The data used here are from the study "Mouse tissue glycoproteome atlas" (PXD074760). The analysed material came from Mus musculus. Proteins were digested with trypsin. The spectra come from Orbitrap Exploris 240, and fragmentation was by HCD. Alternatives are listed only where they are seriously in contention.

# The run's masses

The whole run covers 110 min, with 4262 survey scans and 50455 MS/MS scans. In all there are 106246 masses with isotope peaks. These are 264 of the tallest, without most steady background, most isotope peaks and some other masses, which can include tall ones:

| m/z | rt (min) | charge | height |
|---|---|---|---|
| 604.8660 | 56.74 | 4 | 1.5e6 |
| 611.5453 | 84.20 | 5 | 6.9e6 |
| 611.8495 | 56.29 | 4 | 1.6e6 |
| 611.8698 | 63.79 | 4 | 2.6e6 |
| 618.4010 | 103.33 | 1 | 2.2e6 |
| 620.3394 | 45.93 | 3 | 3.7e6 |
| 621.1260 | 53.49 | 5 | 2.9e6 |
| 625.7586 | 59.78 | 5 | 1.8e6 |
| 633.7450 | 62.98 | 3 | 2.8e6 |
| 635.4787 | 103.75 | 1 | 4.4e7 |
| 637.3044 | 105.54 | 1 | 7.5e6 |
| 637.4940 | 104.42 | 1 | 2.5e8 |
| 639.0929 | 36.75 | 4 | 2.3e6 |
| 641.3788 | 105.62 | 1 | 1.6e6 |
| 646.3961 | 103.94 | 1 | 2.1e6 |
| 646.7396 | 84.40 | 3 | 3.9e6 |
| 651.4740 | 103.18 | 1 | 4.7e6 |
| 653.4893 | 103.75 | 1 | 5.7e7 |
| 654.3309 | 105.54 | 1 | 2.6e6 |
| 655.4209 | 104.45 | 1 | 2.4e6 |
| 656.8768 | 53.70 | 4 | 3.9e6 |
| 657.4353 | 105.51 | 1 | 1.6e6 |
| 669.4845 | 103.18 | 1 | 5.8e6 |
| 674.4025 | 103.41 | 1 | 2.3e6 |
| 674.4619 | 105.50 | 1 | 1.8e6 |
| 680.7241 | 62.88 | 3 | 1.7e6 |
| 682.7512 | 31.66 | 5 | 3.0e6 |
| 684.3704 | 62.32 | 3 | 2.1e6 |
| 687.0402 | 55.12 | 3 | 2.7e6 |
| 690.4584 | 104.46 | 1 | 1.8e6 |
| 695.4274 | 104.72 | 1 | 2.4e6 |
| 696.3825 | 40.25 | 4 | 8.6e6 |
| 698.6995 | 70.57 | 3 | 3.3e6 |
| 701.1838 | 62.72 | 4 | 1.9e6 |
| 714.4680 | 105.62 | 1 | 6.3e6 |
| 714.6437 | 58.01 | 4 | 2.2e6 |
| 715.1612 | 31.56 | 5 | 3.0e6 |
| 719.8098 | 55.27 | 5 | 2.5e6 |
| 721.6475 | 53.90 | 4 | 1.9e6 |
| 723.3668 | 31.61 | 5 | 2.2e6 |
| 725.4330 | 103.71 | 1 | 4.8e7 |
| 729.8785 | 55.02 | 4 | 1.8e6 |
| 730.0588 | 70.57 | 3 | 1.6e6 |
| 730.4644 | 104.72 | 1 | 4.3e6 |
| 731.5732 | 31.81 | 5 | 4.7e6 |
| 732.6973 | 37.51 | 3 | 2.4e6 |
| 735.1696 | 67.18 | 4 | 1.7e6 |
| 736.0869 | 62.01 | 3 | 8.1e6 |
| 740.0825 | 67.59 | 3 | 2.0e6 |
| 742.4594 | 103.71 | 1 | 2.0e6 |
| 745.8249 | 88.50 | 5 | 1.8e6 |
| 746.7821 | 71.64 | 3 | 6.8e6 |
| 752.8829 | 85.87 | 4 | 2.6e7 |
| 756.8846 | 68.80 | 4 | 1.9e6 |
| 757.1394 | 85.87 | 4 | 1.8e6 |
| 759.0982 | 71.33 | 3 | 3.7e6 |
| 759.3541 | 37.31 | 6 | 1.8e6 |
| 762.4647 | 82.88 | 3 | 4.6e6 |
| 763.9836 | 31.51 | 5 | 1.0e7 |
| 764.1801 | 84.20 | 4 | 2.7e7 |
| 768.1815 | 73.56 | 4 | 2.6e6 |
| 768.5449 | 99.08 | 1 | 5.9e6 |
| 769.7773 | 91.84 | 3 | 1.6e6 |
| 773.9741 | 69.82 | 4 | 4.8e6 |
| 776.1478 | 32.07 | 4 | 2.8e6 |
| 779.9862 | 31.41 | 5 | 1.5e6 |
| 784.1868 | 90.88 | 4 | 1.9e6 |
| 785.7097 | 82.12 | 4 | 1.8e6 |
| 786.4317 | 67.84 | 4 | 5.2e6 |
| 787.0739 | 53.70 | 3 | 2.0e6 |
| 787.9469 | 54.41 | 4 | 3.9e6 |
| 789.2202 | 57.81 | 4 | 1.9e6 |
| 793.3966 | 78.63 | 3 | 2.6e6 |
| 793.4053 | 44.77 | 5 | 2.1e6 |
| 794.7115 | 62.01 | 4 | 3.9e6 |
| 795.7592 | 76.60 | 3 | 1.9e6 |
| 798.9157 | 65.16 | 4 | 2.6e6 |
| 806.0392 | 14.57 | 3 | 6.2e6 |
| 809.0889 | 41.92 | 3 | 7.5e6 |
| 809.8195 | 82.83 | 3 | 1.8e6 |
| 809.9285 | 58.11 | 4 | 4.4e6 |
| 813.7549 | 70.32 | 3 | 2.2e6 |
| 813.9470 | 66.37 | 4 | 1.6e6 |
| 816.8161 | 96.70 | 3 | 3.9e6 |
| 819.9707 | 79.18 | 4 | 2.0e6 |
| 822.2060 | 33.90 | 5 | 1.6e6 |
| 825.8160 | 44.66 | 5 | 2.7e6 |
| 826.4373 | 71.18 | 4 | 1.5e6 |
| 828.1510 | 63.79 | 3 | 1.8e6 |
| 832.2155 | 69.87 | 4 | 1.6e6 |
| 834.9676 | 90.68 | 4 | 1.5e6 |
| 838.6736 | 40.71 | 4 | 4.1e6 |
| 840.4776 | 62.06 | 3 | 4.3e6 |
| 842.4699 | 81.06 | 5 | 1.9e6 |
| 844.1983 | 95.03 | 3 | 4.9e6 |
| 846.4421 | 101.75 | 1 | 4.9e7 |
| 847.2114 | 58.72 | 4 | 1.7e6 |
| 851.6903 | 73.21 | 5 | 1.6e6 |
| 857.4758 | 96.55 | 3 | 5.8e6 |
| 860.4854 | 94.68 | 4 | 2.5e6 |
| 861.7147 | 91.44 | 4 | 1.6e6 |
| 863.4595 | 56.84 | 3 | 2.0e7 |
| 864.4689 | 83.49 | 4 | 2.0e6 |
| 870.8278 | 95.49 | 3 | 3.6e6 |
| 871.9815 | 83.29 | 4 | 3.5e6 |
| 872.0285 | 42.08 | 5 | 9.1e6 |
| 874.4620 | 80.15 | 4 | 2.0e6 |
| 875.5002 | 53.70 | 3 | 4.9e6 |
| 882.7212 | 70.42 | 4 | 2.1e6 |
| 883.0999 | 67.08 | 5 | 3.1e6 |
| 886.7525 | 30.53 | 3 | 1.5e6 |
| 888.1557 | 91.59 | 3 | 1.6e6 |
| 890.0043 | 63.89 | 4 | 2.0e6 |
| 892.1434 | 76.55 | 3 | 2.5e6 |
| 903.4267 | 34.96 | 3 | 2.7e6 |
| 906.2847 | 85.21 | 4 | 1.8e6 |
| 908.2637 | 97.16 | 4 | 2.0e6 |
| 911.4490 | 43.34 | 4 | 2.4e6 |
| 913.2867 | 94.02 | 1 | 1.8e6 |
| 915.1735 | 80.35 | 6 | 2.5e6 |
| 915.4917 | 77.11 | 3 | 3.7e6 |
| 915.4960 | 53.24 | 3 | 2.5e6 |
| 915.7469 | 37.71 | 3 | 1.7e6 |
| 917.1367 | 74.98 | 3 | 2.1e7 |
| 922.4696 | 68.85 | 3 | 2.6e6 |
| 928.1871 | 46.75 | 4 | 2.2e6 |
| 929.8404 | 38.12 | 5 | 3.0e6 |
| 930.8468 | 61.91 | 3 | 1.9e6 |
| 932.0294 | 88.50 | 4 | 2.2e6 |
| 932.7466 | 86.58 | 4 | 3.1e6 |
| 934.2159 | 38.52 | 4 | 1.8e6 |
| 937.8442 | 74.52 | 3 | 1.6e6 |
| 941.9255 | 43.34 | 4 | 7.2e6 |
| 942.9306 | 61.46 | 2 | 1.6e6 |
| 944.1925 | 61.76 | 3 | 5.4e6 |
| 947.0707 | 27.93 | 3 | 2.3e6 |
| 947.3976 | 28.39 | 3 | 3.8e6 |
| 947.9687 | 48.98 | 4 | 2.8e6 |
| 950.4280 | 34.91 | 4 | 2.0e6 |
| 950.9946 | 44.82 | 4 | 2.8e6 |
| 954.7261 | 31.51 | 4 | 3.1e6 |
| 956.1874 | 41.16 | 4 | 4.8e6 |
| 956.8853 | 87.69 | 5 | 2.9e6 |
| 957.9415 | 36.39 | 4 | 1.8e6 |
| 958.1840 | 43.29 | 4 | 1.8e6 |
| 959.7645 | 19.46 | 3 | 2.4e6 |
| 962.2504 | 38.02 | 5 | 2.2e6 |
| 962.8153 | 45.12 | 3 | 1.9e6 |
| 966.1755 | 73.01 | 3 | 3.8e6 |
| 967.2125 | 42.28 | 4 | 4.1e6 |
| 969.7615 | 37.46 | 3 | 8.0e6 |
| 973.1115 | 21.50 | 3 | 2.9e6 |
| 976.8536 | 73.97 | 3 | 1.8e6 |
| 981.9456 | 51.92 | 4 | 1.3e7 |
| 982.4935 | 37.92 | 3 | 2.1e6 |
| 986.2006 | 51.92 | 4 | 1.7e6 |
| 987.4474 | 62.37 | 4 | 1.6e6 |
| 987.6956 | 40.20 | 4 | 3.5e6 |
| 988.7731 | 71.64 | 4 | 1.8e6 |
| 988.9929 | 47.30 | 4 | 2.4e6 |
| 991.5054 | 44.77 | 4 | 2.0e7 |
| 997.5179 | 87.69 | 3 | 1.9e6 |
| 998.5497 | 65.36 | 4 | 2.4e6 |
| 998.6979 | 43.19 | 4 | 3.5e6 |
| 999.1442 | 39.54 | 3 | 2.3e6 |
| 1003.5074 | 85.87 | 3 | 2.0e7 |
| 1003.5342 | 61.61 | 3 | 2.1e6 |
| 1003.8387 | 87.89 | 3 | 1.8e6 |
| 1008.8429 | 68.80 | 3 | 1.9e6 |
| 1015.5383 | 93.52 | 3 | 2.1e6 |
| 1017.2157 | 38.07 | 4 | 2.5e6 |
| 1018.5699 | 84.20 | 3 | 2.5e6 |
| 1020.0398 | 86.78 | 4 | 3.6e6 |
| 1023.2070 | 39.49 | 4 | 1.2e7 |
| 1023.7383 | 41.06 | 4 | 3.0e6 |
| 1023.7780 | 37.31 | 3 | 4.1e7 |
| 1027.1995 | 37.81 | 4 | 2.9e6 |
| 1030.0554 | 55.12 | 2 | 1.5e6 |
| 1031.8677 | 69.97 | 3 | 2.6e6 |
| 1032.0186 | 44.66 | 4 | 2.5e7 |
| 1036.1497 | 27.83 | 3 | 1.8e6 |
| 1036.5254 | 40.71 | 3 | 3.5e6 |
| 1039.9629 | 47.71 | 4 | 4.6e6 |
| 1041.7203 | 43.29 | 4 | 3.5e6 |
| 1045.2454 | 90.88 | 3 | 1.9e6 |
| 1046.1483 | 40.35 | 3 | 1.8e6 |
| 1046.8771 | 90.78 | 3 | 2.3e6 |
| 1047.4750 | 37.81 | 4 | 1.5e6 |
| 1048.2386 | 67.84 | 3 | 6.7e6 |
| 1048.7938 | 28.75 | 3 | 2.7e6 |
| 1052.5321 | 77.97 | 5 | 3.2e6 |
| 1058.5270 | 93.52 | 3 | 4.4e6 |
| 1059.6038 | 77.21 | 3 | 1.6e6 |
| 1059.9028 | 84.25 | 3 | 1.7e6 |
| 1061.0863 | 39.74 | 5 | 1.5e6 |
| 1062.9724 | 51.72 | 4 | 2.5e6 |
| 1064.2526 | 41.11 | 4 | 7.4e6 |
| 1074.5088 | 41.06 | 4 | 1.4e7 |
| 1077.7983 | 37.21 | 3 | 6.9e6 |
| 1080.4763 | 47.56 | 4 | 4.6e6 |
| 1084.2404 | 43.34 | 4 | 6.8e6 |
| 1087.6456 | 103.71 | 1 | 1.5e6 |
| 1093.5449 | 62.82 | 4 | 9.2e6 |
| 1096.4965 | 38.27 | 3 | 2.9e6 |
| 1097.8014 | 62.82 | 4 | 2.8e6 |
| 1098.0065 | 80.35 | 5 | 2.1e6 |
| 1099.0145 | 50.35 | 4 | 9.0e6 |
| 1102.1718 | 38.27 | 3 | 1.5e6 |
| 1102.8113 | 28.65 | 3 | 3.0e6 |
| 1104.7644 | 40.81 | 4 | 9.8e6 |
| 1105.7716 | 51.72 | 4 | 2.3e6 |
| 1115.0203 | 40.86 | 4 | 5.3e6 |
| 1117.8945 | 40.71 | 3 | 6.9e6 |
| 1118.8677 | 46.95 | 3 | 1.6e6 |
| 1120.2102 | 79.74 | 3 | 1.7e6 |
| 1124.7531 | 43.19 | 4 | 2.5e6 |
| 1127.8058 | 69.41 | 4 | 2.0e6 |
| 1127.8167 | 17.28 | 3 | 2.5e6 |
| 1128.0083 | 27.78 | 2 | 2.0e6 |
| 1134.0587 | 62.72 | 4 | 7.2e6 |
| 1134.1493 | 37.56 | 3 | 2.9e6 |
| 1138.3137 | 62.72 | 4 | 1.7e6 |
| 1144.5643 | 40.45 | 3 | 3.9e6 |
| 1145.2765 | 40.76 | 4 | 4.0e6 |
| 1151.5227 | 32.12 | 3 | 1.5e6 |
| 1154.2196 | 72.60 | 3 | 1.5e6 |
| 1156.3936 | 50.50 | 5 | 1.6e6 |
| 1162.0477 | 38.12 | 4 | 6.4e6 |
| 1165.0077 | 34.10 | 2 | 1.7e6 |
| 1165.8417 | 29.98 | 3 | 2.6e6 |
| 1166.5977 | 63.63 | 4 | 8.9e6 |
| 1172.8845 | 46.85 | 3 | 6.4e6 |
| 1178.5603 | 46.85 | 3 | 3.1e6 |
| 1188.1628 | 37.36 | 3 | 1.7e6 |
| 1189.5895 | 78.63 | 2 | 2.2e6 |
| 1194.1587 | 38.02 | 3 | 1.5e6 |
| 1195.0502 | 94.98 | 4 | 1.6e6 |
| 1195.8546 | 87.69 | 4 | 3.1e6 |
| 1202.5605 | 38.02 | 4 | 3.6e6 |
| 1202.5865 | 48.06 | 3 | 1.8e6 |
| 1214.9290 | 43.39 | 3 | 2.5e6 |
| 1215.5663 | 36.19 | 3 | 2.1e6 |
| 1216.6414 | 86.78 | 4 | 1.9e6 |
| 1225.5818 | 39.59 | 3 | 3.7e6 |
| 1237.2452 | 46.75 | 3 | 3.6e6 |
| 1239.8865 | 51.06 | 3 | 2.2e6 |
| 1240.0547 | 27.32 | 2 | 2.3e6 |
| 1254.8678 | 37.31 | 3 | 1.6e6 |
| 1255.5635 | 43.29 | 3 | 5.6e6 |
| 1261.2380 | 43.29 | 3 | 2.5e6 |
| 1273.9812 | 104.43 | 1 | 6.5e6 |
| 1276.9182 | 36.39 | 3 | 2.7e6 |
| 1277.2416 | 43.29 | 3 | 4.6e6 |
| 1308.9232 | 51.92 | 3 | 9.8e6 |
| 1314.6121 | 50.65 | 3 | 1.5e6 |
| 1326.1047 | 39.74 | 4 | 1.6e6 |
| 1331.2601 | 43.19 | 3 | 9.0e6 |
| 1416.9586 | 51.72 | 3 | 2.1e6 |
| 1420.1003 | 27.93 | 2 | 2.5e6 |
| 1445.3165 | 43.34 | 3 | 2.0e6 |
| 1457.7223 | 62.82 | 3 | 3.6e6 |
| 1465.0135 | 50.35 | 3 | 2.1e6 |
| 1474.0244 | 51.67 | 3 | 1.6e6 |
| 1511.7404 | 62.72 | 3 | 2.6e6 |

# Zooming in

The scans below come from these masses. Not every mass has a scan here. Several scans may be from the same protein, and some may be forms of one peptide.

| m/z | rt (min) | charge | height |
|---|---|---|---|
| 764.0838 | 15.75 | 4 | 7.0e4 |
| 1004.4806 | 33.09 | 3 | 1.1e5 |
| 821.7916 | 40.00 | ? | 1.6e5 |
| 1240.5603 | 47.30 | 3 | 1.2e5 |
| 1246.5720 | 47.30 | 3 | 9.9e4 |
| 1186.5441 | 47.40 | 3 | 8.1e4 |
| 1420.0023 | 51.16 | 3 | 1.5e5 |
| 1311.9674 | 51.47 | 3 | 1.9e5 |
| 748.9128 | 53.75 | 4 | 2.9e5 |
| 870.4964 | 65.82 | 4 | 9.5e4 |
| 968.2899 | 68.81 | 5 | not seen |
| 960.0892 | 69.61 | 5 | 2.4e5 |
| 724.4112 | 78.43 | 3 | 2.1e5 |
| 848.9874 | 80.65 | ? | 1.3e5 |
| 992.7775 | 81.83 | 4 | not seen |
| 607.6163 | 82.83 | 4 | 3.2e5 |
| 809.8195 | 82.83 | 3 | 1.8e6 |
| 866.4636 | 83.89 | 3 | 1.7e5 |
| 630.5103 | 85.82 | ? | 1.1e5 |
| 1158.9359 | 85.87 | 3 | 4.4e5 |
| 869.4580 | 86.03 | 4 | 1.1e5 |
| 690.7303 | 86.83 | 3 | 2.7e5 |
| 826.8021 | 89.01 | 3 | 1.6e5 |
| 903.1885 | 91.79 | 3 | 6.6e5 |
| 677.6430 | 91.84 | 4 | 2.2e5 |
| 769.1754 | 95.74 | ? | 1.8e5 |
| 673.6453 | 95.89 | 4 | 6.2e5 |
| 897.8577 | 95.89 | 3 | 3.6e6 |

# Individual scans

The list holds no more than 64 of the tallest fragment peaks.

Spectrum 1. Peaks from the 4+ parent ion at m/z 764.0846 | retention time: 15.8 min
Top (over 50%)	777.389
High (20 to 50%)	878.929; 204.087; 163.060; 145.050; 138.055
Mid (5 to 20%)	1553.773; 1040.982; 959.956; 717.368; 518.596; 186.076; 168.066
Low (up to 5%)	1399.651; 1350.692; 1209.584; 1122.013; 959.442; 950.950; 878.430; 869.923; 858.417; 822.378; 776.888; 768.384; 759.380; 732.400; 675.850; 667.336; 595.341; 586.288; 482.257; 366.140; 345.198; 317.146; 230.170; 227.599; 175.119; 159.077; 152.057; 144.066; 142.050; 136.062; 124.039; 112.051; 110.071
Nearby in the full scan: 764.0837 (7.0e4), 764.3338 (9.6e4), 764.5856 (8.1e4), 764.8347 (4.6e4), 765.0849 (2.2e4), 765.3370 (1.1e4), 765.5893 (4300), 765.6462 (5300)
Annotated peaks:
imm H	110.071
oxonium HexNAc fragment	138.055
oxonium HexNAc fragment	144.066
oxonium HexNAc-2H2O	168.066
y1	175.119
oxonium HexNAc-H2O	186.076
oxonium HexNAc	204.087
intact tag	230.170
b1	345.198
oxonium HexHexNAc	366.140
b2	482.257
Y1^3	518.596
Y2^3	586.288
b3	595.341
Y0^2	675.850
b4	732.400
Y1^2	777.389
Y2^2	878.929
Y3^2	959.956
Y4^2	1040.982
Y5^2	1122.013
Y0	1350.692
Y1	1553.773
Likeliest peptide: (tmt)-DHIHC(cam)LGNR plus an N-glycan near 1703 Da; its composition is open [very likely, 90%]
Source protein: TM2 domain-containing protein 3 (Tm2d3, Q8BJ83)

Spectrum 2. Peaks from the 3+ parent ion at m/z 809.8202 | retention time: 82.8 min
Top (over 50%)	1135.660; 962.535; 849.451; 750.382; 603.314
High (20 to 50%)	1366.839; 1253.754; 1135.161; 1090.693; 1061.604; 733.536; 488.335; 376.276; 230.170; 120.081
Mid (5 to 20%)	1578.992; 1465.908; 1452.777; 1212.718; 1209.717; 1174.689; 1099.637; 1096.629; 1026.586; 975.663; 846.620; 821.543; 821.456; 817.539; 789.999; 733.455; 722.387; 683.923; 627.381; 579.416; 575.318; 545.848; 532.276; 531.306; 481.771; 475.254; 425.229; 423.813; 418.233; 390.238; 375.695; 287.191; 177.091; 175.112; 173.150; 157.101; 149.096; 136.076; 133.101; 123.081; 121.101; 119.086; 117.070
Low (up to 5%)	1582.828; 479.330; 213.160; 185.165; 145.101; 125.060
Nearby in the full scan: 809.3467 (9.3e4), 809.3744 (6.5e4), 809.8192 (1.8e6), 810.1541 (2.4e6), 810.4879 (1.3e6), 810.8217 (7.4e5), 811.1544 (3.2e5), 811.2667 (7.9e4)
Annotated peaks:
imm F	120.081
imm Y	136.076
int VL-CO	185.165
int VL	213.160
intact tag	230.170
b1	287.191
y1	376.276
a2	390.238
b2	418.233
y3^2	423.813
b3	475.254
y4-H2O^2	479.330
y4^2	488.335
b4	532.276
y5^2	545.848
a5	575.318
b5	603.314
y6^2	627.381
y7^2	683.923
a6	722.387
y8^2	733.455
y2	733.536
b6	750.382
y9^2	789.999
a7	821.456
y3	846.620
b7	849.451
b8	962.535
y4	975.663
b15^2	1026.586
b9	1061.604
y5	1090.693
b10	1174.689
y6	1253.754
y7	1366.839
b12	1452.777
y8	1465.908
y9	1578.992
Likeliest peptide: (tmt)-GMGGAFVLVLYDEIK(tmt)K(tmt) [near certain, 99%]
Source protein: ADP/ATP translocase 2 (Slc25a5, P51881) (or a close relative)

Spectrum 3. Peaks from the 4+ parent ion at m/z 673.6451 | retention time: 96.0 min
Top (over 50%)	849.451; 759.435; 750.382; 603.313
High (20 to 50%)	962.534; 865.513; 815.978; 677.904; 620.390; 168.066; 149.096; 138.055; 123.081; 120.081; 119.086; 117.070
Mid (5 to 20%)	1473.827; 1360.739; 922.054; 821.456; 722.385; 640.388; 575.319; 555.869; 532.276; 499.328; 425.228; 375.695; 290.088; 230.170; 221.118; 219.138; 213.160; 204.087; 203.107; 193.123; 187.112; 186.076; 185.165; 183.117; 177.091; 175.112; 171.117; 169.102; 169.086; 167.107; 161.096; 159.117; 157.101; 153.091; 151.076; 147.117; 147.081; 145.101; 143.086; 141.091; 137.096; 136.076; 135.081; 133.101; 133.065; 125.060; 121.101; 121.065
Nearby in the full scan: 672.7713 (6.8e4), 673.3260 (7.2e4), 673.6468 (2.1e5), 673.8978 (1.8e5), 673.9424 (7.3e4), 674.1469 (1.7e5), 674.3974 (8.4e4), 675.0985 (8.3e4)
Relative to scan 2, this peptide measures about 264.11 Da heavier. The peaks in common include that scan's b4, b5, b6, b7 and b8. Shifted by that mass, divided by the ion's charge: that scan's y1 to 640.388 (y3 here), y3^2 to 555.869 (y5^2 here), y4^2 to 620.390 (y6^2 here), y5^2 to 677.904 (y7^2 here), y6^2 to 759.435 (y8^2 here).
Annotated peaks:
imm F	120.081
imm Y	136.076
int VL-CO	185.165
int VL	213.160
intact tag	230.170
y4^2	499.328
b4	532.276
y5^2	555.869
a5	575.319
b5	603.313
y6^2	620.390
y3	640.388
y7^2	677.904
a6	722.385
b6	750.382
y8^2	759.435
y9^2	815.978
a7	821.456
b7	849.451
y10^2	865.513
y11^2	922.054
b8	962.534
Likeliest peptide: (tmt)-GMGGAFVLVLYDEIK(tmt)K(tmt)YT [near certain, 99%]
Source protein: ADP/ATP translocase 2 (Slc25a5, P51881)

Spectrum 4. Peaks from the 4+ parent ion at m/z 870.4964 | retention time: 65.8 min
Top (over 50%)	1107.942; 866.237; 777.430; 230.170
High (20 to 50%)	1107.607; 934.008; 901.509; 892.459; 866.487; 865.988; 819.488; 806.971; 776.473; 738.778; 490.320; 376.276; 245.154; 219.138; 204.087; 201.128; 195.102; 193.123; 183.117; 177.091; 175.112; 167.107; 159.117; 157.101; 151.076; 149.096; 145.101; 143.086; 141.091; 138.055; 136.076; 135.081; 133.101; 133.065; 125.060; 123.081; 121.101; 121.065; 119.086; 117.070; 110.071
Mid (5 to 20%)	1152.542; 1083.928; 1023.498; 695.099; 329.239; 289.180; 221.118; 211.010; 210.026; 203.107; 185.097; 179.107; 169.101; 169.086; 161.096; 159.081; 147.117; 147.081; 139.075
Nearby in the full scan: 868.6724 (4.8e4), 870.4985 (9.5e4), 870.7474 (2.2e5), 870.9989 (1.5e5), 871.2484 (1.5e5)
Annotated peaks:
intact tag	230.170
b1	329.239
y1	376.276
y2	490.320
b12^3	695.099
b13^3	738.778
b14^3	776.473
y5	777.430
b10^2	806.971
b15^3	819.488
precursor-H2O^4	865.988
precursor-NH3^4	866.237
precursor-NH3^4+i	866.487
y6	892.459
b17^3	901.509
y12^2	934.008
y7	1023.498
y8	1152.542
Likeliest peptide: (tmt)-VNVVEQEK(tmt)IDK(tmt)LMIEMDGTENK(tmt) [very likely, 90%]
Source protein: Alpha-enolase (Eno1, P17182)

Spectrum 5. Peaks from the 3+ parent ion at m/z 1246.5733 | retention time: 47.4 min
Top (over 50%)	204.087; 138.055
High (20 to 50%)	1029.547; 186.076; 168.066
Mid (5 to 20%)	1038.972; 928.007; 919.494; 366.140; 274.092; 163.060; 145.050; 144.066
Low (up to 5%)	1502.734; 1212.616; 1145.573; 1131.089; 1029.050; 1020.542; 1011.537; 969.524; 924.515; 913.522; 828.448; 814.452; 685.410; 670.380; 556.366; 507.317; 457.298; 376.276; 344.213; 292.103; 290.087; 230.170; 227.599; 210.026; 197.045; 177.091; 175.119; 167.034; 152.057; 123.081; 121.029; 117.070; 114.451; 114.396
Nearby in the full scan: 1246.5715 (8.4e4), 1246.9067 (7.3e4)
Annotated peaks:
oxonium HexNAc fragment	138.055
oxonium HexNAc fragment	144.066
oxonium HexNAc-2H2O	168.066
oxonium HexNAc-H2O	186.076
oxonium HexNAc	204.087
intact tag	230.170
oxonium NeuAc-H2O	274.092
oxonium NeuAc	292.103
b1	344.213
oxonium HexHexNAc	366.140
y1	376.276
b2	457.298
y2	507.317
b3	556.366
y3	670.380
b4	685.410
b5	814.452
y5	828.448
b6	913.522
Y0^2	928.007
Y1^2	1029.547
Y2^2	1131.089
Likeliest peptide: (tmt)-NLVEEVNGTYMK(tmt) plus an N-glycan near 1882 Da; its composition is open, taking the precursor as the M+1 isotope peak [very likely, 90%]
Source protein: P2X purinoceptor 1 (P2rx1, P51576)

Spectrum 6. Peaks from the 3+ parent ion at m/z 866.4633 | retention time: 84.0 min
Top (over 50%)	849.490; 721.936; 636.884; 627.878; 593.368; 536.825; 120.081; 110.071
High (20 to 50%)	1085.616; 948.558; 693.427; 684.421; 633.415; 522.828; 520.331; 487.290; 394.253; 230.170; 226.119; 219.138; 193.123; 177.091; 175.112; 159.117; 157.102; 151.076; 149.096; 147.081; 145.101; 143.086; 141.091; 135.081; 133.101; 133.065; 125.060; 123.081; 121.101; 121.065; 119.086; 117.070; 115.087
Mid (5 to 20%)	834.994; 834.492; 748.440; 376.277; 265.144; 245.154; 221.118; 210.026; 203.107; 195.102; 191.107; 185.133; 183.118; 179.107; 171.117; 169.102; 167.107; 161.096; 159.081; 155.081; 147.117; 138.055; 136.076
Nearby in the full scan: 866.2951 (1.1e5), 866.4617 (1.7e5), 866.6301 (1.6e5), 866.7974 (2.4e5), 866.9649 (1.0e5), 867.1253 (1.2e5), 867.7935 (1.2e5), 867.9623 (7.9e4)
Annotated peaks:
imm F	120.081
intact tag	230.170
Likeliest peptide: (tmt)-AFLVGQQVTLADLM(ox)SLEELM(ox)Q [toss-up, 60%] or (tmt)-STAFRGDRGNDESPIEM(ox)IK(tmt) [long shot, 5%]
Source protein: Glutathione S-transferase theta-2 (Gstt2, Q61133), if the peptide is right

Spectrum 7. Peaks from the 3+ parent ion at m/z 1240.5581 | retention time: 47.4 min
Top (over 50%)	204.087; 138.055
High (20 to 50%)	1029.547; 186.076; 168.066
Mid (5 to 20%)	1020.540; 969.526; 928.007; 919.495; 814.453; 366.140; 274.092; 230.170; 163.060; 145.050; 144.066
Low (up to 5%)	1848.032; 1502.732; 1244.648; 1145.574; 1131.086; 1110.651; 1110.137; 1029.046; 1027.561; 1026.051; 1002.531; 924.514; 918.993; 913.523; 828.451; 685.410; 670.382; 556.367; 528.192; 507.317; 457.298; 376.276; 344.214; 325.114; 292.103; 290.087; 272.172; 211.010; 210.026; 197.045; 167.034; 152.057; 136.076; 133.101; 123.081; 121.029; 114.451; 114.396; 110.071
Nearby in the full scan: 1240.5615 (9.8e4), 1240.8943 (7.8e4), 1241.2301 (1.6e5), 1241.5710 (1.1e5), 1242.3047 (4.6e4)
Annotated peaks:
imm Y	136.076
oxonium HexNAc fragment	138.055
oxonium HexNAc fragment	144.066
oxonium HexNAc-2H2O	168.066
oxonium HexNAc-H2O	186.076
oxonium HexNAc	204.087
intact tag	230.170
b1	344.214
oxonium HexHexNAc	366.140
y1	376.276
b2	457.298
y2	507.317
oxonium Hex2HexNAc	528.192
b3	556.367
y3	670.382
b4	685.410
b5	814.453
y5	828.451
b6	913.523
Y0^2	928.007
b7	1027.561
Y1^2	1029.547
Y2^2	1131.086
Likeliest peptide: (tmt)-NLVEEVNGTYMK(tmt), glycosylated (about 1865 Da of glycan, composition uncertain) [very likely, 90%]
Source protein: P2X purinoceptor 1 (P2rx1, P51576)

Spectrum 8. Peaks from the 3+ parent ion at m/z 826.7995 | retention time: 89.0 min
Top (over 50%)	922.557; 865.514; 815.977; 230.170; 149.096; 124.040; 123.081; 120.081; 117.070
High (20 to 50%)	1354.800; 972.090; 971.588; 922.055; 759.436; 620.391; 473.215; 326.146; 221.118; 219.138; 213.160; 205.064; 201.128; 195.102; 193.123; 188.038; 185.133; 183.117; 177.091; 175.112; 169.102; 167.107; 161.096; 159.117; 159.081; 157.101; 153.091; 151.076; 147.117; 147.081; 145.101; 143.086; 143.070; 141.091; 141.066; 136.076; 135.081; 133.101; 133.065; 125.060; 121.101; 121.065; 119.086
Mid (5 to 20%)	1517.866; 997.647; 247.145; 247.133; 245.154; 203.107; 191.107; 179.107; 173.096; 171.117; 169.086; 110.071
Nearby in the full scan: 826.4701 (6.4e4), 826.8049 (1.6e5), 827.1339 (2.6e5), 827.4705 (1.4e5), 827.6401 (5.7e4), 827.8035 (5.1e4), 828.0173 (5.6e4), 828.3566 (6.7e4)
Relative to scan 3, this peptide measures about 213.17 Da lighter. Shared peaks include scan 3's y6^2, y8^2, y9^2, y10^2 and y11^2.
Annotated peaks:
imm F	120.081
imm Y	136.076
b2-CH4SO	141.066
b2	205.064
intact tag	230.170
b5-CH4SO	326.146
b6-CH4SO	473.215
y6^2	620.391
y8^2	759.436
y9^2	815.977
y10^2	865.514
y11^2	922.055
y11^2+i	922.557
y12^2	971.588
y12^2+i	972.090
y4	997.647
y7	1354.800
y8	1517.866
Likeliest peptide: GM(ox)GGAFVLVLYDEIK(tmt)K(tmt)YT [near certain, 99%]
Source protein: ADP/ATP translocase 2 (Slc25a5, P51881)

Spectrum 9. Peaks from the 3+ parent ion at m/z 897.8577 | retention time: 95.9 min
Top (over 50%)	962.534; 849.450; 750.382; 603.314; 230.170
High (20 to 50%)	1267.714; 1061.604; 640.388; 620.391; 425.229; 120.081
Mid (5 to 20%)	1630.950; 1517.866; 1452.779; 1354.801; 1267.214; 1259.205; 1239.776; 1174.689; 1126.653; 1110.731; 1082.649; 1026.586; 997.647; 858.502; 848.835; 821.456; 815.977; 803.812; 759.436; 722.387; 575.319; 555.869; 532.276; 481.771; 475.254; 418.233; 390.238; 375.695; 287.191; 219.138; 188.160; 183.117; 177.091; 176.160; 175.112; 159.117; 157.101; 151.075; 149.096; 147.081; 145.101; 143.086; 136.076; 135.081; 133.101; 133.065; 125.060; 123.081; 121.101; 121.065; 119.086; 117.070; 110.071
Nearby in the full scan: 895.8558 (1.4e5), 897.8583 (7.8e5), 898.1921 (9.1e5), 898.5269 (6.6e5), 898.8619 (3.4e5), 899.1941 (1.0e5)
The same neutral mass as scan 3, in a different charge state and at about the same time. Shared peaks include that scan's b6, b7, b8, y3, y5^2, y6^2, y8^2 and y9^2.
Annotated peaks:
imm F	120.081
imm Y	136.076
intact tag	230.170
b1	287.191
a2	390.238
b2	418.233
b3	475.254
b4	532.276
y5^2	555.869
a5	575.319
b5	603.314
y6^2	620.391
y3	640.388
a6	722.387
b6	750.382
y8^2	759.436
y9^2	815.977
a7	821.456
b7	849.450
b8	962.534
y4	997.647
b15^2	1026.586
b9	1061.604
y5	1110.731
b10	1174.689
y6	1239.776
y7	1354.801
b12	1452.779
y8	1517.866
y9	1630.950
Likeliest peptide: (tmt)-GMGGAFVLVLYDEIK(tmt)K(tmt)YT [near certain, 99%]
Source protein: ADP/ATP translocase 2 (Slc25a5, P51881)

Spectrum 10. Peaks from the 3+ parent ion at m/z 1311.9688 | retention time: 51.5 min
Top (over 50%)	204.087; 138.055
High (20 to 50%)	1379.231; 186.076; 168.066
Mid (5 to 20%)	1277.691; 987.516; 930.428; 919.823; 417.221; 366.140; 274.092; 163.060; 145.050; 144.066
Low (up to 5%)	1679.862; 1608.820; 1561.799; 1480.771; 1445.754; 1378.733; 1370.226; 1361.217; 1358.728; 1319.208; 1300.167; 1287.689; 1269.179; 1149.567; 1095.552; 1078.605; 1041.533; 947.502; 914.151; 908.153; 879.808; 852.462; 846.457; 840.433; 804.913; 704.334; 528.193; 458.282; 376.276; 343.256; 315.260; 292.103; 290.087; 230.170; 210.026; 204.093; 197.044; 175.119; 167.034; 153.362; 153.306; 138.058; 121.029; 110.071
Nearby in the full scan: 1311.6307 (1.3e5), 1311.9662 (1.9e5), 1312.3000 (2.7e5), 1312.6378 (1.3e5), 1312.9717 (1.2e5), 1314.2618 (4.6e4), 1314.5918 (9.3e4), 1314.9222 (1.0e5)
Annotated peaks:
oxonium HexNAc fragment	138.055
oxonium HexNAc fragment	144.066
oxonium HexNAc-2H2O	168.066
y1	175.119
oxonium HexNAc-H2O	186.076
oxonium HexNAc	204.087
intact tag	230.170
a1	315.260
b1	343.256
oxonium HexHexNAc	366.140
y3	417.221
oxonium Hex2HexNAc	528.193
y6	704.334
y12^2	804.913
y13^2	840.433
Y1^3	919.823
y8	930.428
y15^2	947.502
Y2^3	987.516
Y3^3	1041.533
Y4^3	1095.552
Y5^3	1149.567
Y0^2	1277.691
y9	1287.689
y10	1358.728
Y1^2	1379.231
y11	1445.754
Y2^2	1480.771
Y3^2	1561.799
y12	1608.820
y13	1679.862
Likeliest peptide: (tmt)-LGNFTLAYSAK(tmt)PETADNQR with an N-glycan of about 1379 Da, composition not settled, taking the precursor as the M+1 isotope peak [very likely, 90%]
Source protein: Ecto-ADP-ribosyltransferase 3 (Art3, Q8R2G4)

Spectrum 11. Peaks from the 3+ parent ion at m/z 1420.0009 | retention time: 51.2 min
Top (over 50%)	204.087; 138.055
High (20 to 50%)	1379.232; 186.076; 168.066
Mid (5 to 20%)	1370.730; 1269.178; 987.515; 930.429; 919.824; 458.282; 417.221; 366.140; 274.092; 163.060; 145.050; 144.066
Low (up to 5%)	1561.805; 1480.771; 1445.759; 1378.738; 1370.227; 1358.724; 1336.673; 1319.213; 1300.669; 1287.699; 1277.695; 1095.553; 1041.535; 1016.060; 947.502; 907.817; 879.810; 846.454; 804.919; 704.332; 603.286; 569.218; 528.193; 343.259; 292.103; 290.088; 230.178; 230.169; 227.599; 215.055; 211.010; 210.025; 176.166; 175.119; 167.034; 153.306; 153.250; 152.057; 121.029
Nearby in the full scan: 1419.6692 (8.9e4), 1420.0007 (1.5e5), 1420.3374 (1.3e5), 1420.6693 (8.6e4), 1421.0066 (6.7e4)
Annotated peaks:
oxonium HexNAc fragment	138.055
oxonium HexNAc fragment	144.066
oxonium HexNAc-2H2O	168.066
y1	175.119
oxonium HexNAc-H2O	186.076
oxonium HexNAc	204.087
intact tag	230.169
b1	343.259
oxonium HexHexNAc	366.140
y3	417.221
oxonium Hex2HexNAc	528.193
y5	603.286
y6	704.332
y12^2	804.919
Y1^3	919.824
y8	930.429
y15^2	947.502
Y2^3	987.515
Y3^3	1041.535
Y4^3	1095.553
Y0^2	1277.695
y9	1287.699
y10	1358.724
Y1^2	1379.232
y11	1445.759
Y2^2	1480.771
Y3^2	1561.805
Likeliest peptide: (tmt)-LGNFTLAYSAK(tmt)PETADNQR plus an N-glycan near 1703 Da; its composition is open, taking the precursor as the M+1 isotope peak [very likely, 90%]
Source protein: Ecto-ADP-ribosyltransferase 3 (Art3, Q8R2G4)

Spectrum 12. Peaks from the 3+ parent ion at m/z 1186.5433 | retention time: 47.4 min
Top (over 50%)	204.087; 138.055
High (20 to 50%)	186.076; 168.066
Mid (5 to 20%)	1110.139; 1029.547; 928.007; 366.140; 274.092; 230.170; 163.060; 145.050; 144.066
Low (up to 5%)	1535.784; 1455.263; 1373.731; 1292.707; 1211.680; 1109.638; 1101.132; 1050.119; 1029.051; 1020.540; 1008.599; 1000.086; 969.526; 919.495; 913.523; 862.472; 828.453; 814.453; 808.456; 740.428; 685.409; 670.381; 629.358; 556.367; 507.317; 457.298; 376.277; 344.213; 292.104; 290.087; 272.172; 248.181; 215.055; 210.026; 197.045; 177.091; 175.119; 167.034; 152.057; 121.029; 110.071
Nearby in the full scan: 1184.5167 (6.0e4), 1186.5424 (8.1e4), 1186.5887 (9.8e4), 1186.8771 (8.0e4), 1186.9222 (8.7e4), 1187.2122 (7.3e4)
Annotated peaks:
oxonium HexNAc fragment	138.055
oxonium HexNAc fragment	144.066
oxonium HexNAc-2H2O	168.066
oxonium HexNAc-H2O	186.076
oxonium HexNAc	204.087
intact tag	230.170
b1	344.213
oxonium HexHexNAc	366.140
y1	376.277
b2	457.298
y2	507.317
b3	556.367
y3	670.381
b4	685.409
b5	814.453
y5	828.453
b6	913.523
Y0^2	928.007
Y1^2	1029.547
Likeliest peptide: (tmt)-NLVEEVNGTYMK(tmt) plus an N-glycan near 1703 Da; its composition is open [very likely, 90%]
Source protein: P2X purinoceptor 1 (P2rx1, P51576)

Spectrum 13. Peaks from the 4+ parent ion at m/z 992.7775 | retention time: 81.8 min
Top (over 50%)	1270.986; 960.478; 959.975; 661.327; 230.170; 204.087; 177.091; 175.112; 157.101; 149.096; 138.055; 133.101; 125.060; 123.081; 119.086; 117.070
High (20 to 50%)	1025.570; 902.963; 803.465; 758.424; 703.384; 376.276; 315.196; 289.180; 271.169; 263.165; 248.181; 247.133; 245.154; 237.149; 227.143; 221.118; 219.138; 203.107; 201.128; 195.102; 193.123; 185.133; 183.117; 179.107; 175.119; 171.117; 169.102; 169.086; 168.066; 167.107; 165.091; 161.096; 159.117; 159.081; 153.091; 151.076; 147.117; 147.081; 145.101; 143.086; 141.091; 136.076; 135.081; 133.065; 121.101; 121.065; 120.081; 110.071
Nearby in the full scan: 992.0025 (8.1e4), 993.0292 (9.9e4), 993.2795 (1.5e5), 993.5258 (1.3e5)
Annotated peaks:
imm F	120.081
y1	175.119
intact tag	230.170
y6	661.327
b6	758.424
b11^2	803.465
y16^2	959.975
y16^2+i	960.478
b15^2	1025.570
Likeliest peptide: (tmt)-ATIGADFLTK(tmt)EVMVDDRLVTMQIWDTAGQER [toss-up, 60%]
Source protein: Ras-related protein Rab-7a (Rab7a, P51150), if the peptide is right

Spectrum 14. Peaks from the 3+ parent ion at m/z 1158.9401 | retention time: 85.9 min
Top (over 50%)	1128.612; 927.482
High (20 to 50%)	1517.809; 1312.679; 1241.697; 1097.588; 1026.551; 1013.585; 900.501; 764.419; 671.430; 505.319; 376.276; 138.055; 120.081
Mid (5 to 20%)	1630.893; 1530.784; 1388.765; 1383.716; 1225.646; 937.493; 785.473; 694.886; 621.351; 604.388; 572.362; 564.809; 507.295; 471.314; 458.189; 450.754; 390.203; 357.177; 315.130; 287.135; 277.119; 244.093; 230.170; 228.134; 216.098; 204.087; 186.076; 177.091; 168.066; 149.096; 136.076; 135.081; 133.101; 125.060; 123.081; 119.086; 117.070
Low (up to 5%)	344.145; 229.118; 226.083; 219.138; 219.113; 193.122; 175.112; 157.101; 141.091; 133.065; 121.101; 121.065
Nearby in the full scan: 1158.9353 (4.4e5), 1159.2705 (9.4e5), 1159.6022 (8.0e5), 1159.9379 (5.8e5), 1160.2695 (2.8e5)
Annotated peaks:
imm F	120.081
imm Y	136.076
int SQ	216.098
int AF	219.113
int NE-H2O	226.083
int IN	228.134
int DI	229.118
intact tag	230.170
int NE	244.093
int FE	277.119
int ASQ	287.135
int NEA	315.130
int DID	344.145
int EIN	357.177
y1	376.276
int IFE	390.203
int NDID	458.189
b3	471.314
y2	505.319
b4	572.362
y3	604.388
b5	671.430
y4	764.419
b6	785.473
b7	900.501
y5	927.482
b8	1013.585
y6	1026.551
y7	1097.588
b9	1128.612
y8	1225.646
b10	1241.697
y9	1312.679
y10	1383.716
b11	1388.765
b12	1517.809
y11	1530.784
b13	1630.893
Likeliest peptide: (tmt)-AGLTVNDIDIFEINEAFASQAVYC(cam)VEK(tmt) [near certain, 99%]
Source protein: 3-ketoacyl-CoA thiolase A, peroxisomal (Acaa1a, Q921H8) (or a close relative)

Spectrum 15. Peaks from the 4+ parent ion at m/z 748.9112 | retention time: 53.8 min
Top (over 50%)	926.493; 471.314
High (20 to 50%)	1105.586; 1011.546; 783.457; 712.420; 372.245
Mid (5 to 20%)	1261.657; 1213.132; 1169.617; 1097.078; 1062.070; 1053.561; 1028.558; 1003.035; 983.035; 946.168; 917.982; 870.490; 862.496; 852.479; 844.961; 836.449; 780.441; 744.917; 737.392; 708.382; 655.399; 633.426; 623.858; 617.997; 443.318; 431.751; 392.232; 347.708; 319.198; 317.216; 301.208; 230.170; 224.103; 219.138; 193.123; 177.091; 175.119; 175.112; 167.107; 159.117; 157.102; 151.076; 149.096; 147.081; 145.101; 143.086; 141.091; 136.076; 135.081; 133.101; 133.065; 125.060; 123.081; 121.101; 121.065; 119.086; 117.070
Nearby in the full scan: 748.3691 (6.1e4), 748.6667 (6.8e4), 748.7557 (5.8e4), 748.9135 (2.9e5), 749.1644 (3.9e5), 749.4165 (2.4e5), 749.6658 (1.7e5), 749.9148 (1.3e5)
Annotated peaks:
imm Y	136.076
y1	175.119
intact tag	230.170
b1	301.208
y3^2	317.216
b2	372.245
y5^2	431.751
a3	443.318
b3	471.314
y13^3	617.997
y8^2	623.858
y3	633.426
b5	655.399
y16^3	708.382
b6	712.420
y17^3	737.392
y10^2	744.917
y11^2	780.441
b7	783.457
y12-NH3^2	836.449
y12^2	844.961
b8-H2O	852.479
y5	862.496
b8	870.490
y13-NH3^2	917.982
y13^2	926.493
y14^2	983.035
y15-NH3^2	1003.035
y15^2	1011.546
b10	1028.558
y16-NH3^2	1053.561
y16^2	1062.070
y17-NH3^2	1097.078
y17^2	1105.586
y19^2	1169.617
y20^2	1213.132
y21^2	1261.657
Likeliest peptide: (tmt)-AAVPSGASTGIYEALELRDNDK(tmt)TR [near certain, 99%]
Source protein: Alpha-enolase (Eno1, P17182)

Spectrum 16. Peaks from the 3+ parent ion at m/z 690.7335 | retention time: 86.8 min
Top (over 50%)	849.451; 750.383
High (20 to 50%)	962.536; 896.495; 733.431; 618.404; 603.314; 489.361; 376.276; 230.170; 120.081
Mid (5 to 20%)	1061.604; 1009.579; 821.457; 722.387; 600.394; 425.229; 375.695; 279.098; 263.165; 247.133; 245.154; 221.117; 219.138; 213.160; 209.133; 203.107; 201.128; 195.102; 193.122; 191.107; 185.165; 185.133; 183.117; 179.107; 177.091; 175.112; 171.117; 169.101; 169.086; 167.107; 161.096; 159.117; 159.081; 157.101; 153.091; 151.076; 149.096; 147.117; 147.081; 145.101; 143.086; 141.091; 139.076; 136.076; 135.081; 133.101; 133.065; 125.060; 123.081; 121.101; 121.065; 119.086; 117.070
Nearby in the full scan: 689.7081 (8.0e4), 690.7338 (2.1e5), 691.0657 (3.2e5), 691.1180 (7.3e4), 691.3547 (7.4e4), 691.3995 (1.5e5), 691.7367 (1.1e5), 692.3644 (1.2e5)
Compared with scan 2, the neutral mass is about 357.26 Da lighter. Recurring here: that scan's b5, b6, b7, b8, b9 and y1. Shifted by that mass: that scan's y3 to 489.361 (y2 here), y4 to 618.404 (y3 here), y5 to 733.431 (y4 here), y6 to 896.495 (y5 here), y7 to 1009.579 (y6 here).
Annotated peaks:
imm F	120.081
imm Y	136.076
int VL-CO	185.165
int VL	213.160
intact tag	230.170
int YD	279.098
y1	376.276
y2	489.361
y3-H2O	600.394
b5	603.314
y3	618.404
a6	722.387
y4	733.431
b6	750.383
a7	821.457
b7	849.451
y5	896.495
b8	962.536
y6	1009.579
b9	1061.604
Likeliest peptide: (tmt)-GMGGAFVLVLYDEIK(tmt) [near certain, 99%]
Source protein: ADP/ATP translocase 2 (Slc25a5, P51881) (or a close relative)

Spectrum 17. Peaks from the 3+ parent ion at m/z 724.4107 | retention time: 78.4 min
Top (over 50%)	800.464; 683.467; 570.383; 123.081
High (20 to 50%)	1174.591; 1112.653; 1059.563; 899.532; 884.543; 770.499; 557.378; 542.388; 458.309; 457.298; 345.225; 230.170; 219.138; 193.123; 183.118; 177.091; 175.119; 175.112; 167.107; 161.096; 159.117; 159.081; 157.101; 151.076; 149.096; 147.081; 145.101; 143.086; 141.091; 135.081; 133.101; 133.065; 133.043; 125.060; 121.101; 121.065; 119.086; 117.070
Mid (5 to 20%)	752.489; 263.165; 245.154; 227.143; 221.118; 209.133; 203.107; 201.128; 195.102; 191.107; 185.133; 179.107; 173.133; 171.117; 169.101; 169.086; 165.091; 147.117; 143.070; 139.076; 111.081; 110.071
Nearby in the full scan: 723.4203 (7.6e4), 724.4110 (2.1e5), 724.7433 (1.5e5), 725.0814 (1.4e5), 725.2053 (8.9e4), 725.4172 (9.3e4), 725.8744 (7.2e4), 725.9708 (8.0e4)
Annotated peaks:
imm C(cam)	133.043
y1	175.119
intact tag	230.170
y3	345.225
b2	457.298
y4	458.309
a3	542.388
y5	557.378
b3	570.383
b4	683.467
b5-H2O	752.489
b5	770.499
y7	800.464
b6	884.543
y8	899.532
y9	1059.563
b8	1112.653
y10	1174.591
Likeliest peptide: (tmt)-LNIISNLDC(cam)VNEVIGIR [near certain, 99%]
Source protein: Serine/threonine-protein phosphatase 2A 65 kDa regulatory subunit A alpha isoform (Ppp2r1a, Q76MZ3) (or a close relative)

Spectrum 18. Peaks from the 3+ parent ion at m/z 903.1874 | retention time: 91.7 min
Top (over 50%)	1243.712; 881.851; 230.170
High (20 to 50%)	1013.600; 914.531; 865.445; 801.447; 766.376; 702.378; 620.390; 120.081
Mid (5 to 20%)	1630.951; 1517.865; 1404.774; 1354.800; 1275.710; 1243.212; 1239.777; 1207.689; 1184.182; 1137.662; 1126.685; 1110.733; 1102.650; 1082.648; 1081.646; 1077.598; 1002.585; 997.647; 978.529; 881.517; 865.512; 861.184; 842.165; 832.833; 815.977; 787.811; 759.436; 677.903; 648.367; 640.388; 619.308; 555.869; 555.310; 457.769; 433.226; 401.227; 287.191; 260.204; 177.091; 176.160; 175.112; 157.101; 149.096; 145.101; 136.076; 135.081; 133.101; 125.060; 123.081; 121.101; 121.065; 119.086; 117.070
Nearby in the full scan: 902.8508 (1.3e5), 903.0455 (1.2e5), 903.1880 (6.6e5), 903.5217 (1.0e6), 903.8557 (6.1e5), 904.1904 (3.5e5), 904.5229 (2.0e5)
Relative to scan 8, the neutral mass is about 229.16 Da heavier. Recurring here: scan 8's y4, y6^2, y7, y8, y8^2, y9^2 and y10^2.
Annotated peaks:
imm F	120.081
imm Y	136.076
intact tag	230.170
b1	287.191
b5-CH4SO	555.310
y5^2	555.869
b5	619.308
y6^2	620.390
y3	640.388
y7^2	677.903
b6-CH4SO	702.378
y8^2	759.436
b6	766.376
b7-CH4SO	801.447
y9^2	815.977
b7	865.445
y10^2	865.512
precursor-CH4SO^3	881.851
b8-CH4SO	914.531
b8	978.529
y4	997.647
b9-CH4SO	1013.600
b9	1077.598
y5	1110.733
b10-CH4SO	1126.685
y16^2	1137.662
y6	1239.777
y7	1354.800
b12-CH4SO	1404.774
y8	1517.865
y9	1630.951
Likeliest peptide: (tmt)-GM(ox)GGAFVLVLYDEIK(tmt)K(tmt)YT [near certain, 99%]
Source protein: ADP/ATP translocase 2 (Slc25a5, P51881)

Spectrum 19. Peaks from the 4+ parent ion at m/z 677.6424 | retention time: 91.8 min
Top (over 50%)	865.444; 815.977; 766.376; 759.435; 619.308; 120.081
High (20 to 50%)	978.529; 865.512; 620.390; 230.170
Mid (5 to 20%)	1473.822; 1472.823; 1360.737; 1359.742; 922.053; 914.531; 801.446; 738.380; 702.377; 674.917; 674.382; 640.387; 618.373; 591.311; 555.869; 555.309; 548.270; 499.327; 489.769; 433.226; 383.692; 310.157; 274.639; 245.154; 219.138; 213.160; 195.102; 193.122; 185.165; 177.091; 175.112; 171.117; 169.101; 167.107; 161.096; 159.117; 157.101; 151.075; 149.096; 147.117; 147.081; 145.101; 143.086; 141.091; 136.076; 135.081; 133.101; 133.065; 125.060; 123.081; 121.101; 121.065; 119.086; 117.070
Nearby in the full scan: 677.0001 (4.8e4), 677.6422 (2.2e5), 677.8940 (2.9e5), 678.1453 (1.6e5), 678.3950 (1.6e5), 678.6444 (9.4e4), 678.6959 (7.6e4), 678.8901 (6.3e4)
The same neutral mass as scan 18, in a different charge state and at about the same time. Shared peaks include scan 18's b7, b8, y3, y5^2, y6^2, y8^2, y9^2 and y10^2.
Annotated peaks:
imm F	120.081
imm Y	136.076
int VL-CO	185.165
int VL	213.160
intact tag	230.170
y4^2	499.327
b4	548.270
b5-CH4SO	555.309
y5^2	555.869
a5	591.311
b5	619.308
y6^2	620.390
y3	640.387
b6-CH4SO	702.377
a6	738.380
y8^2	759.435
b6	766.376
b7-CH4SO	801.446
y9^2	815.977
b7	865.444
y10^2	865.512
b8-CH4SO	914.531
y11^2	922.053
b8	978.529
Likeliest peptide: (tmt)-GM(ox)GGAFVLVLYDEIK(tmt)K(tmt)YT [near certain, 99%]
Source protein: ADP/ATP translocase 2 (Slc25a5, P51881)

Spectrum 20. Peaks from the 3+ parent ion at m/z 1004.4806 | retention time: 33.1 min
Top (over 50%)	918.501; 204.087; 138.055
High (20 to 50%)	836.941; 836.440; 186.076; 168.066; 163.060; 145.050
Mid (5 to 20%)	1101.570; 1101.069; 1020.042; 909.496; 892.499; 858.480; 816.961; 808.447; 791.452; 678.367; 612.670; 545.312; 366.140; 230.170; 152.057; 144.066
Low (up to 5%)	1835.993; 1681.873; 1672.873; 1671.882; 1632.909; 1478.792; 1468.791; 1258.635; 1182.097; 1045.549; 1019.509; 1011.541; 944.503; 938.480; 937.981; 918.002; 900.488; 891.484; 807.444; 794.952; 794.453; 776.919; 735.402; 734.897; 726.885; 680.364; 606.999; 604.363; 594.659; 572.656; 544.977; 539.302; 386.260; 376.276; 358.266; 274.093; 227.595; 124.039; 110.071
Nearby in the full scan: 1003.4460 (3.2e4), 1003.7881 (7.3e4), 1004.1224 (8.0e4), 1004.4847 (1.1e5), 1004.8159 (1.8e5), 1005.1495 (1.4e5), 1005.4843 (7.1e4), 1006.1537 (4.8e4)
Annotated peaks:
imm H	110.071
oxonium HexNAc fragment	138.055
oxonium HexNAc fragment	144.066
oxonium HexNAc-2H2O	168.066
oxonium HexNAc-H2O	186.076
oxonium HexNAc	204.087
intact tag	230.170
a2	358.266
oxonium HexHexNAc	366.140
y1	376.276
b2	386.260
Y0^3	544.977
Y0^3+i	545.312
y3	604.363
Y1^3	612.670
b4	678.367
Y2^3	680.364
b5	791.452
Y0^2	816.961
b6	892.499
Y1^2	918.501
b7-H2O	1011.541
Y2^2	1020.042
Y3^2	1101.069
Y3^2+i	1101.570
Y4^2	1182.097
Y0	1632.909
Y1	1835.993
Likeliest peptide: (tmt)-GVYELTHNNK(tmt) plus an N-glycan near 1379 Da; its composition is open [very likely, 90%]
Source protein: Probable C-mannosyltransferase DPY19L4 (Dpy19l4, A2AJQ3)

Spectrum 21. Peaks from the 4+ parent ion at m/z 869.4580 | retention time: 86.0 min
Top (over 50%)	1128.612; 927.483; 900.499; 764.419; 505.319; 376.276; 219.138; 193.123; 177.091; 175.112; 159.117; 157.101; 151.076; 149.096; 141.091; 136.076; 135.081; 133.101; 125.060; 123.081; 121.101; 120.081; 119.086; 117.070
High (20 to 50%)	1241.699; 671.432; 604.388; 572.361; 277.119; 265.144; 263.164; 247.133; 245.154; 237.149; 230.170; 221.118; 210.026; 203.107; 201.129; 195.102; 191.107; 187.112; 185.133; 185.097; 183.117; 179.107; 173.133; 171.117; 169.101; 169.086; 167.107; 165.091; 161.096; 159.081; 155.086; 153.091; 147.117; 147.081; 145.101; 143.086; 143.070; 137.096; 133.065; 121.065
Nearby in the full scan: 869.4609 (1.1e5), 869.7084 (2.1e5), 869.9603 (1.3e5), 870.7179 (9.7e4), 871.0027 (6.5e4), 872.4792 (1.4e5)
Same neutral mass as scan 14, in a different charge state and at about the same time. Shared peaks include that scan's b7, b9, b10, y1, y2, y3, y4 and y5.
Annotated peaks:
imm F	120.081
imm Y	136.076
intact tag	230.170
y1	376.276
y2	505.319
b4	572.361
y3	604.388
b5	671.432
y4	764.419
b7	900.499
y5	927.483
b9	1128.612
b10	1241.699
Likeliest peptide: (tmt)-AGLTVNDIDIFEINEAFASQAVYC(cam)VEK(tmt) [very likely, 90%]
Source protein: 3-ketoacyl-CoA thiolase A, peroxisomal (Acaa1a, Q921H8) (or a close relative)

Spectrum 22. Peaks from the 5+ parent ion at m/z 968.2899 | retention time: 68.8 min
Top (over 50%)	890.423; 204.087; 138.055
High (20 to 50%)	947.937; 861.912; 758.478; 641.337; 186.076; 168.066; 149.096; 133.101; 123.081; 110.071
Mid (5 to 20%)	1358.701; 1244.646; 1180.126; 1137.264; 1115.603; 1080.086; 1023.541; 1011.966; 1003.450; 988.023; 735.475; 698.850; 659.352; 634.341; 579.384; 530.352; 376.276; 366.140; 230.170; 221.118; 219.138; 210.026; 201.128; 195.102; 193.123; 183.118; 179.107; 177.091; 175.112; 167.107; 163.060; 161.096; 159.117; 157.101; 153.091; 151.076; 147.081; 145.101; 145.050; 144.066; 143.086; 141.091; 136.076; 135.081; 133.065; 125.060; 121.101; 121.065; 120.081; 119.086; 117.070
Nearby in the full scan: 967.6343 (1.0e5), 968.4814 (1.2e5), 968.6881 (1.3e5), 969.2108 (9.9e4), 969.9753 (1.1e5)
Annotated peaks:
imm H	110.071
imm F	120.081
imm Y	136.076
intact tag	230.170
y1	376.276
y3	530.352
b3	579.384
y9^2	641.337
y10^2	698.850
b5	735.475
y13^2	861.912
y14^2	890.423
y15^2	947.937
b13^2	988.023
y16-NH3^2	1003.450
y16^2	1011.966
b14^2	1023.541
b15^2	1080.086
b16^2	1115.603
b17^2	1180.126
b18^2	1244.646
b20^2	1358.701
Likeliest peptide: (tmt)-HLVGVC(cam)YTEEEAK(tmt)ALAEEVEVQDGPNDDGEMFMRPGK(tmt) [very likely, 90%]
Source protein: Cytochrome c1, heme protein, mitochondrial (Cyc1, Q9D0M3)

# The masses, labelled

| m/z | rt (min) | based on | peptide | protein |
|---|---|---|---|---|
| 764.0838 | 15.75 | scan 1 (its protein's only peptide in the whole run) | (tmt)-DHIHC(cam)LGNR plus an N-glycan near 1703 Da; its composition is open | Tm2d3 (rests on one peptide) |
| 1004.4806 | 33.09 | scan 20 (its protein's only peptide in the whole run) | (tmt)-GVYELTHNNK(tmt) with an N-glycan of about 1379 Da, composition not settled | Dpy19l4 (rests on one peptide) |
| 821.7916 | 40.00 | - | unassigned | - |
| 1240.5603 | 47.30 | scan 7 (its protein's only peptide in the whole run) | (tmt)-NLVEEVNGTYMK(tmt) with an N-glycan of about 1865 Da, composition not settled | P2rx1 (rests on one peptide) |
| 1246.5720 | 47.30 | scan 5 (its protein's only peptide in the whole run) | (tmt)-NLVEEVNGTYMK(tmt) plus an N-glycan near 1882 Da; its composition is open, taking the precursor as the M+1 isotope peak | P2rx1 (rests on one peptide) |
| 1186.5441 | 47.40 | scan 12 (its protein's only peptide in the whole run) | (tmt)-NLVEEVNGTYMK(tmt), glycosylated (about 1703 Da of glycan, composition uncertain) | P2rx1 (rests on one peptide) |
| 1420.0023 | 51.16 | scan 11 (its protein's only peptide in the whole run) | (tmt)-LGNFTLAYSAK(tmt)PETADNQR plus an N-glycan near 1703 Da; its composition is open, taking the precursor as the M+1 isotope peak | Art3 (rests on one peptide) |
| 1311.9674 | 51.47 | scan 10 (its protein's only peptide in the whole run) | (tmt)-LGNFTLAYSAK(tmt)PETADNQR, glycosylated (about 1379 Da of glycan, composition uncertain), taking the precursor as the M+1 isotope peak | Art3 (rests on one peptide) |
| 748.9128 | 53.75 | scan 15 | (tmt)-AAVPSGASTGIYEALELRDNDK(tmt)TR | Eno1 |
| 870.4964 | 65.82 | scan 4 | (tmt)-VNVVEQEK(tmt)IDK(tmt)LMIEMDGTENK(tmt) | Eno1 |
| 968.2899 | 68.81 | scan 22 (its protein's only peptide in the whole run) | (tmt)-HLVGVC(cam)YTEEEAK(tmt)ALAEEVEVQDGPNDDGEMFMRPGK(tmt) | Cyc1 (rests on one peptide) |
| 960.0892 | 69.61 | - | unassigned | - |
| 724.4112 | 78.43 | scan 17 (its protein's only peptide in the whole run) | (tmt)-LNIISNLDC(cam)VNEVIGIR | Ppp2r1a (or a close relative) (rests on one peptide) |
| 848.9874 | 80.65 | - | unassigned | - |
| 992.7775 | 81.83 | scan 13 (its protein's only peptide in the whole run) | (tmt)-ATIGADFLTK(tmt)EVMVDDRLVTMQIWDTAGQER (uncertain) | Rab7a, if the peptide is right (rests on one peptide) |
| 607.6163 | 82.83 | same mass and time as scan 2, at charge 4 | (tmt)-GMGGAFVLVLYDEIK(tmt)K(tmt) | Slc25a5 (or a close relative) |
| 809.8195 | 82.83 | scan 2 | (tmt)-GMGGAFVLVLYDEIK(tmt)K(tmt) | Slc25a5 (or a close relative) |
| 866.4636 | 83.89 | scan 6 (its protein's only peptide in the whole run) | (tmt)-AFLVGQQVTLADLM(ox)SLEELM(ox)Q (uncertain) | Gstt2, if the peptide is right (rests on one peptide) |
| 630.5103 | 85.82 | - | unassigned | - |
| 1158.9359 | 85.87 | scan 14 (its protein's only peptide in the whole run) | (tmt)-AGLTVNDIDIFEINEAFASQAVYC(cam)VEK(tmt) | Acaa1a (or a close relative) (rests on one peptide) |
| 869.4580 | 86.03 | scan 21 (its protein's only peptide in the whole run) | (tmt)-AGLTVNDIDIFEINEAFASQAVYC(cam)VEK(tmt) | Acaa1a (or a close relative) (rests on one peptide) |
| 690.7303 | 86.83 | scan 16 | (tmt)-GMGGAFVLVLYDEIK(tmt) | Slc25a5 (or a close relative) |
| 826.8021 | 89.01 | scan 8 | GM(ox)GGAFVLVLYDEIK(tmt)K(tmt)YT | Slc25a5 |
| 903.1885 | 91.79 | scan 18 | (tmt)-GM(ox)GGAFVLVLYDEIK(tmt)K(tmt)YT | Slc25a5 |
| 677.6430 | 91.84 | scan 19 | (tmt)-GM(ox)GGAFVLVLYDEIK(tmt)K(tmt)YT | Slc25a5 |
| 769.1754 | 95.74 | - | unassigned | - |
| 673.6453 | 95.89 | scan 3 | (tmt)-GMGGAFVLVLYDEIK(tmt)K(tmt)YT | Slc25a5 |
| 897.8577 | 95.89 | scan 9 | (tmt)-GMGGAFVLVLYDEIK(tmt)K(tmt)YT | Slc25a5 |

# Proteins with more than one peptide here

- Scans 2, 3, 8, 9, 16, 18 and 19: 3 peptides of ADP/ATP translocase 2 (Slc25a5, P51881). These scans cover residues 281-298 of its 298 residues. 2 of the peptides could also come from a close relative.
- Scans 4 and 15: 2 peptides of Alpha-enolase (Eno1, P17182). These scans cover residues 33-56 and 82-103 of its 434 residues.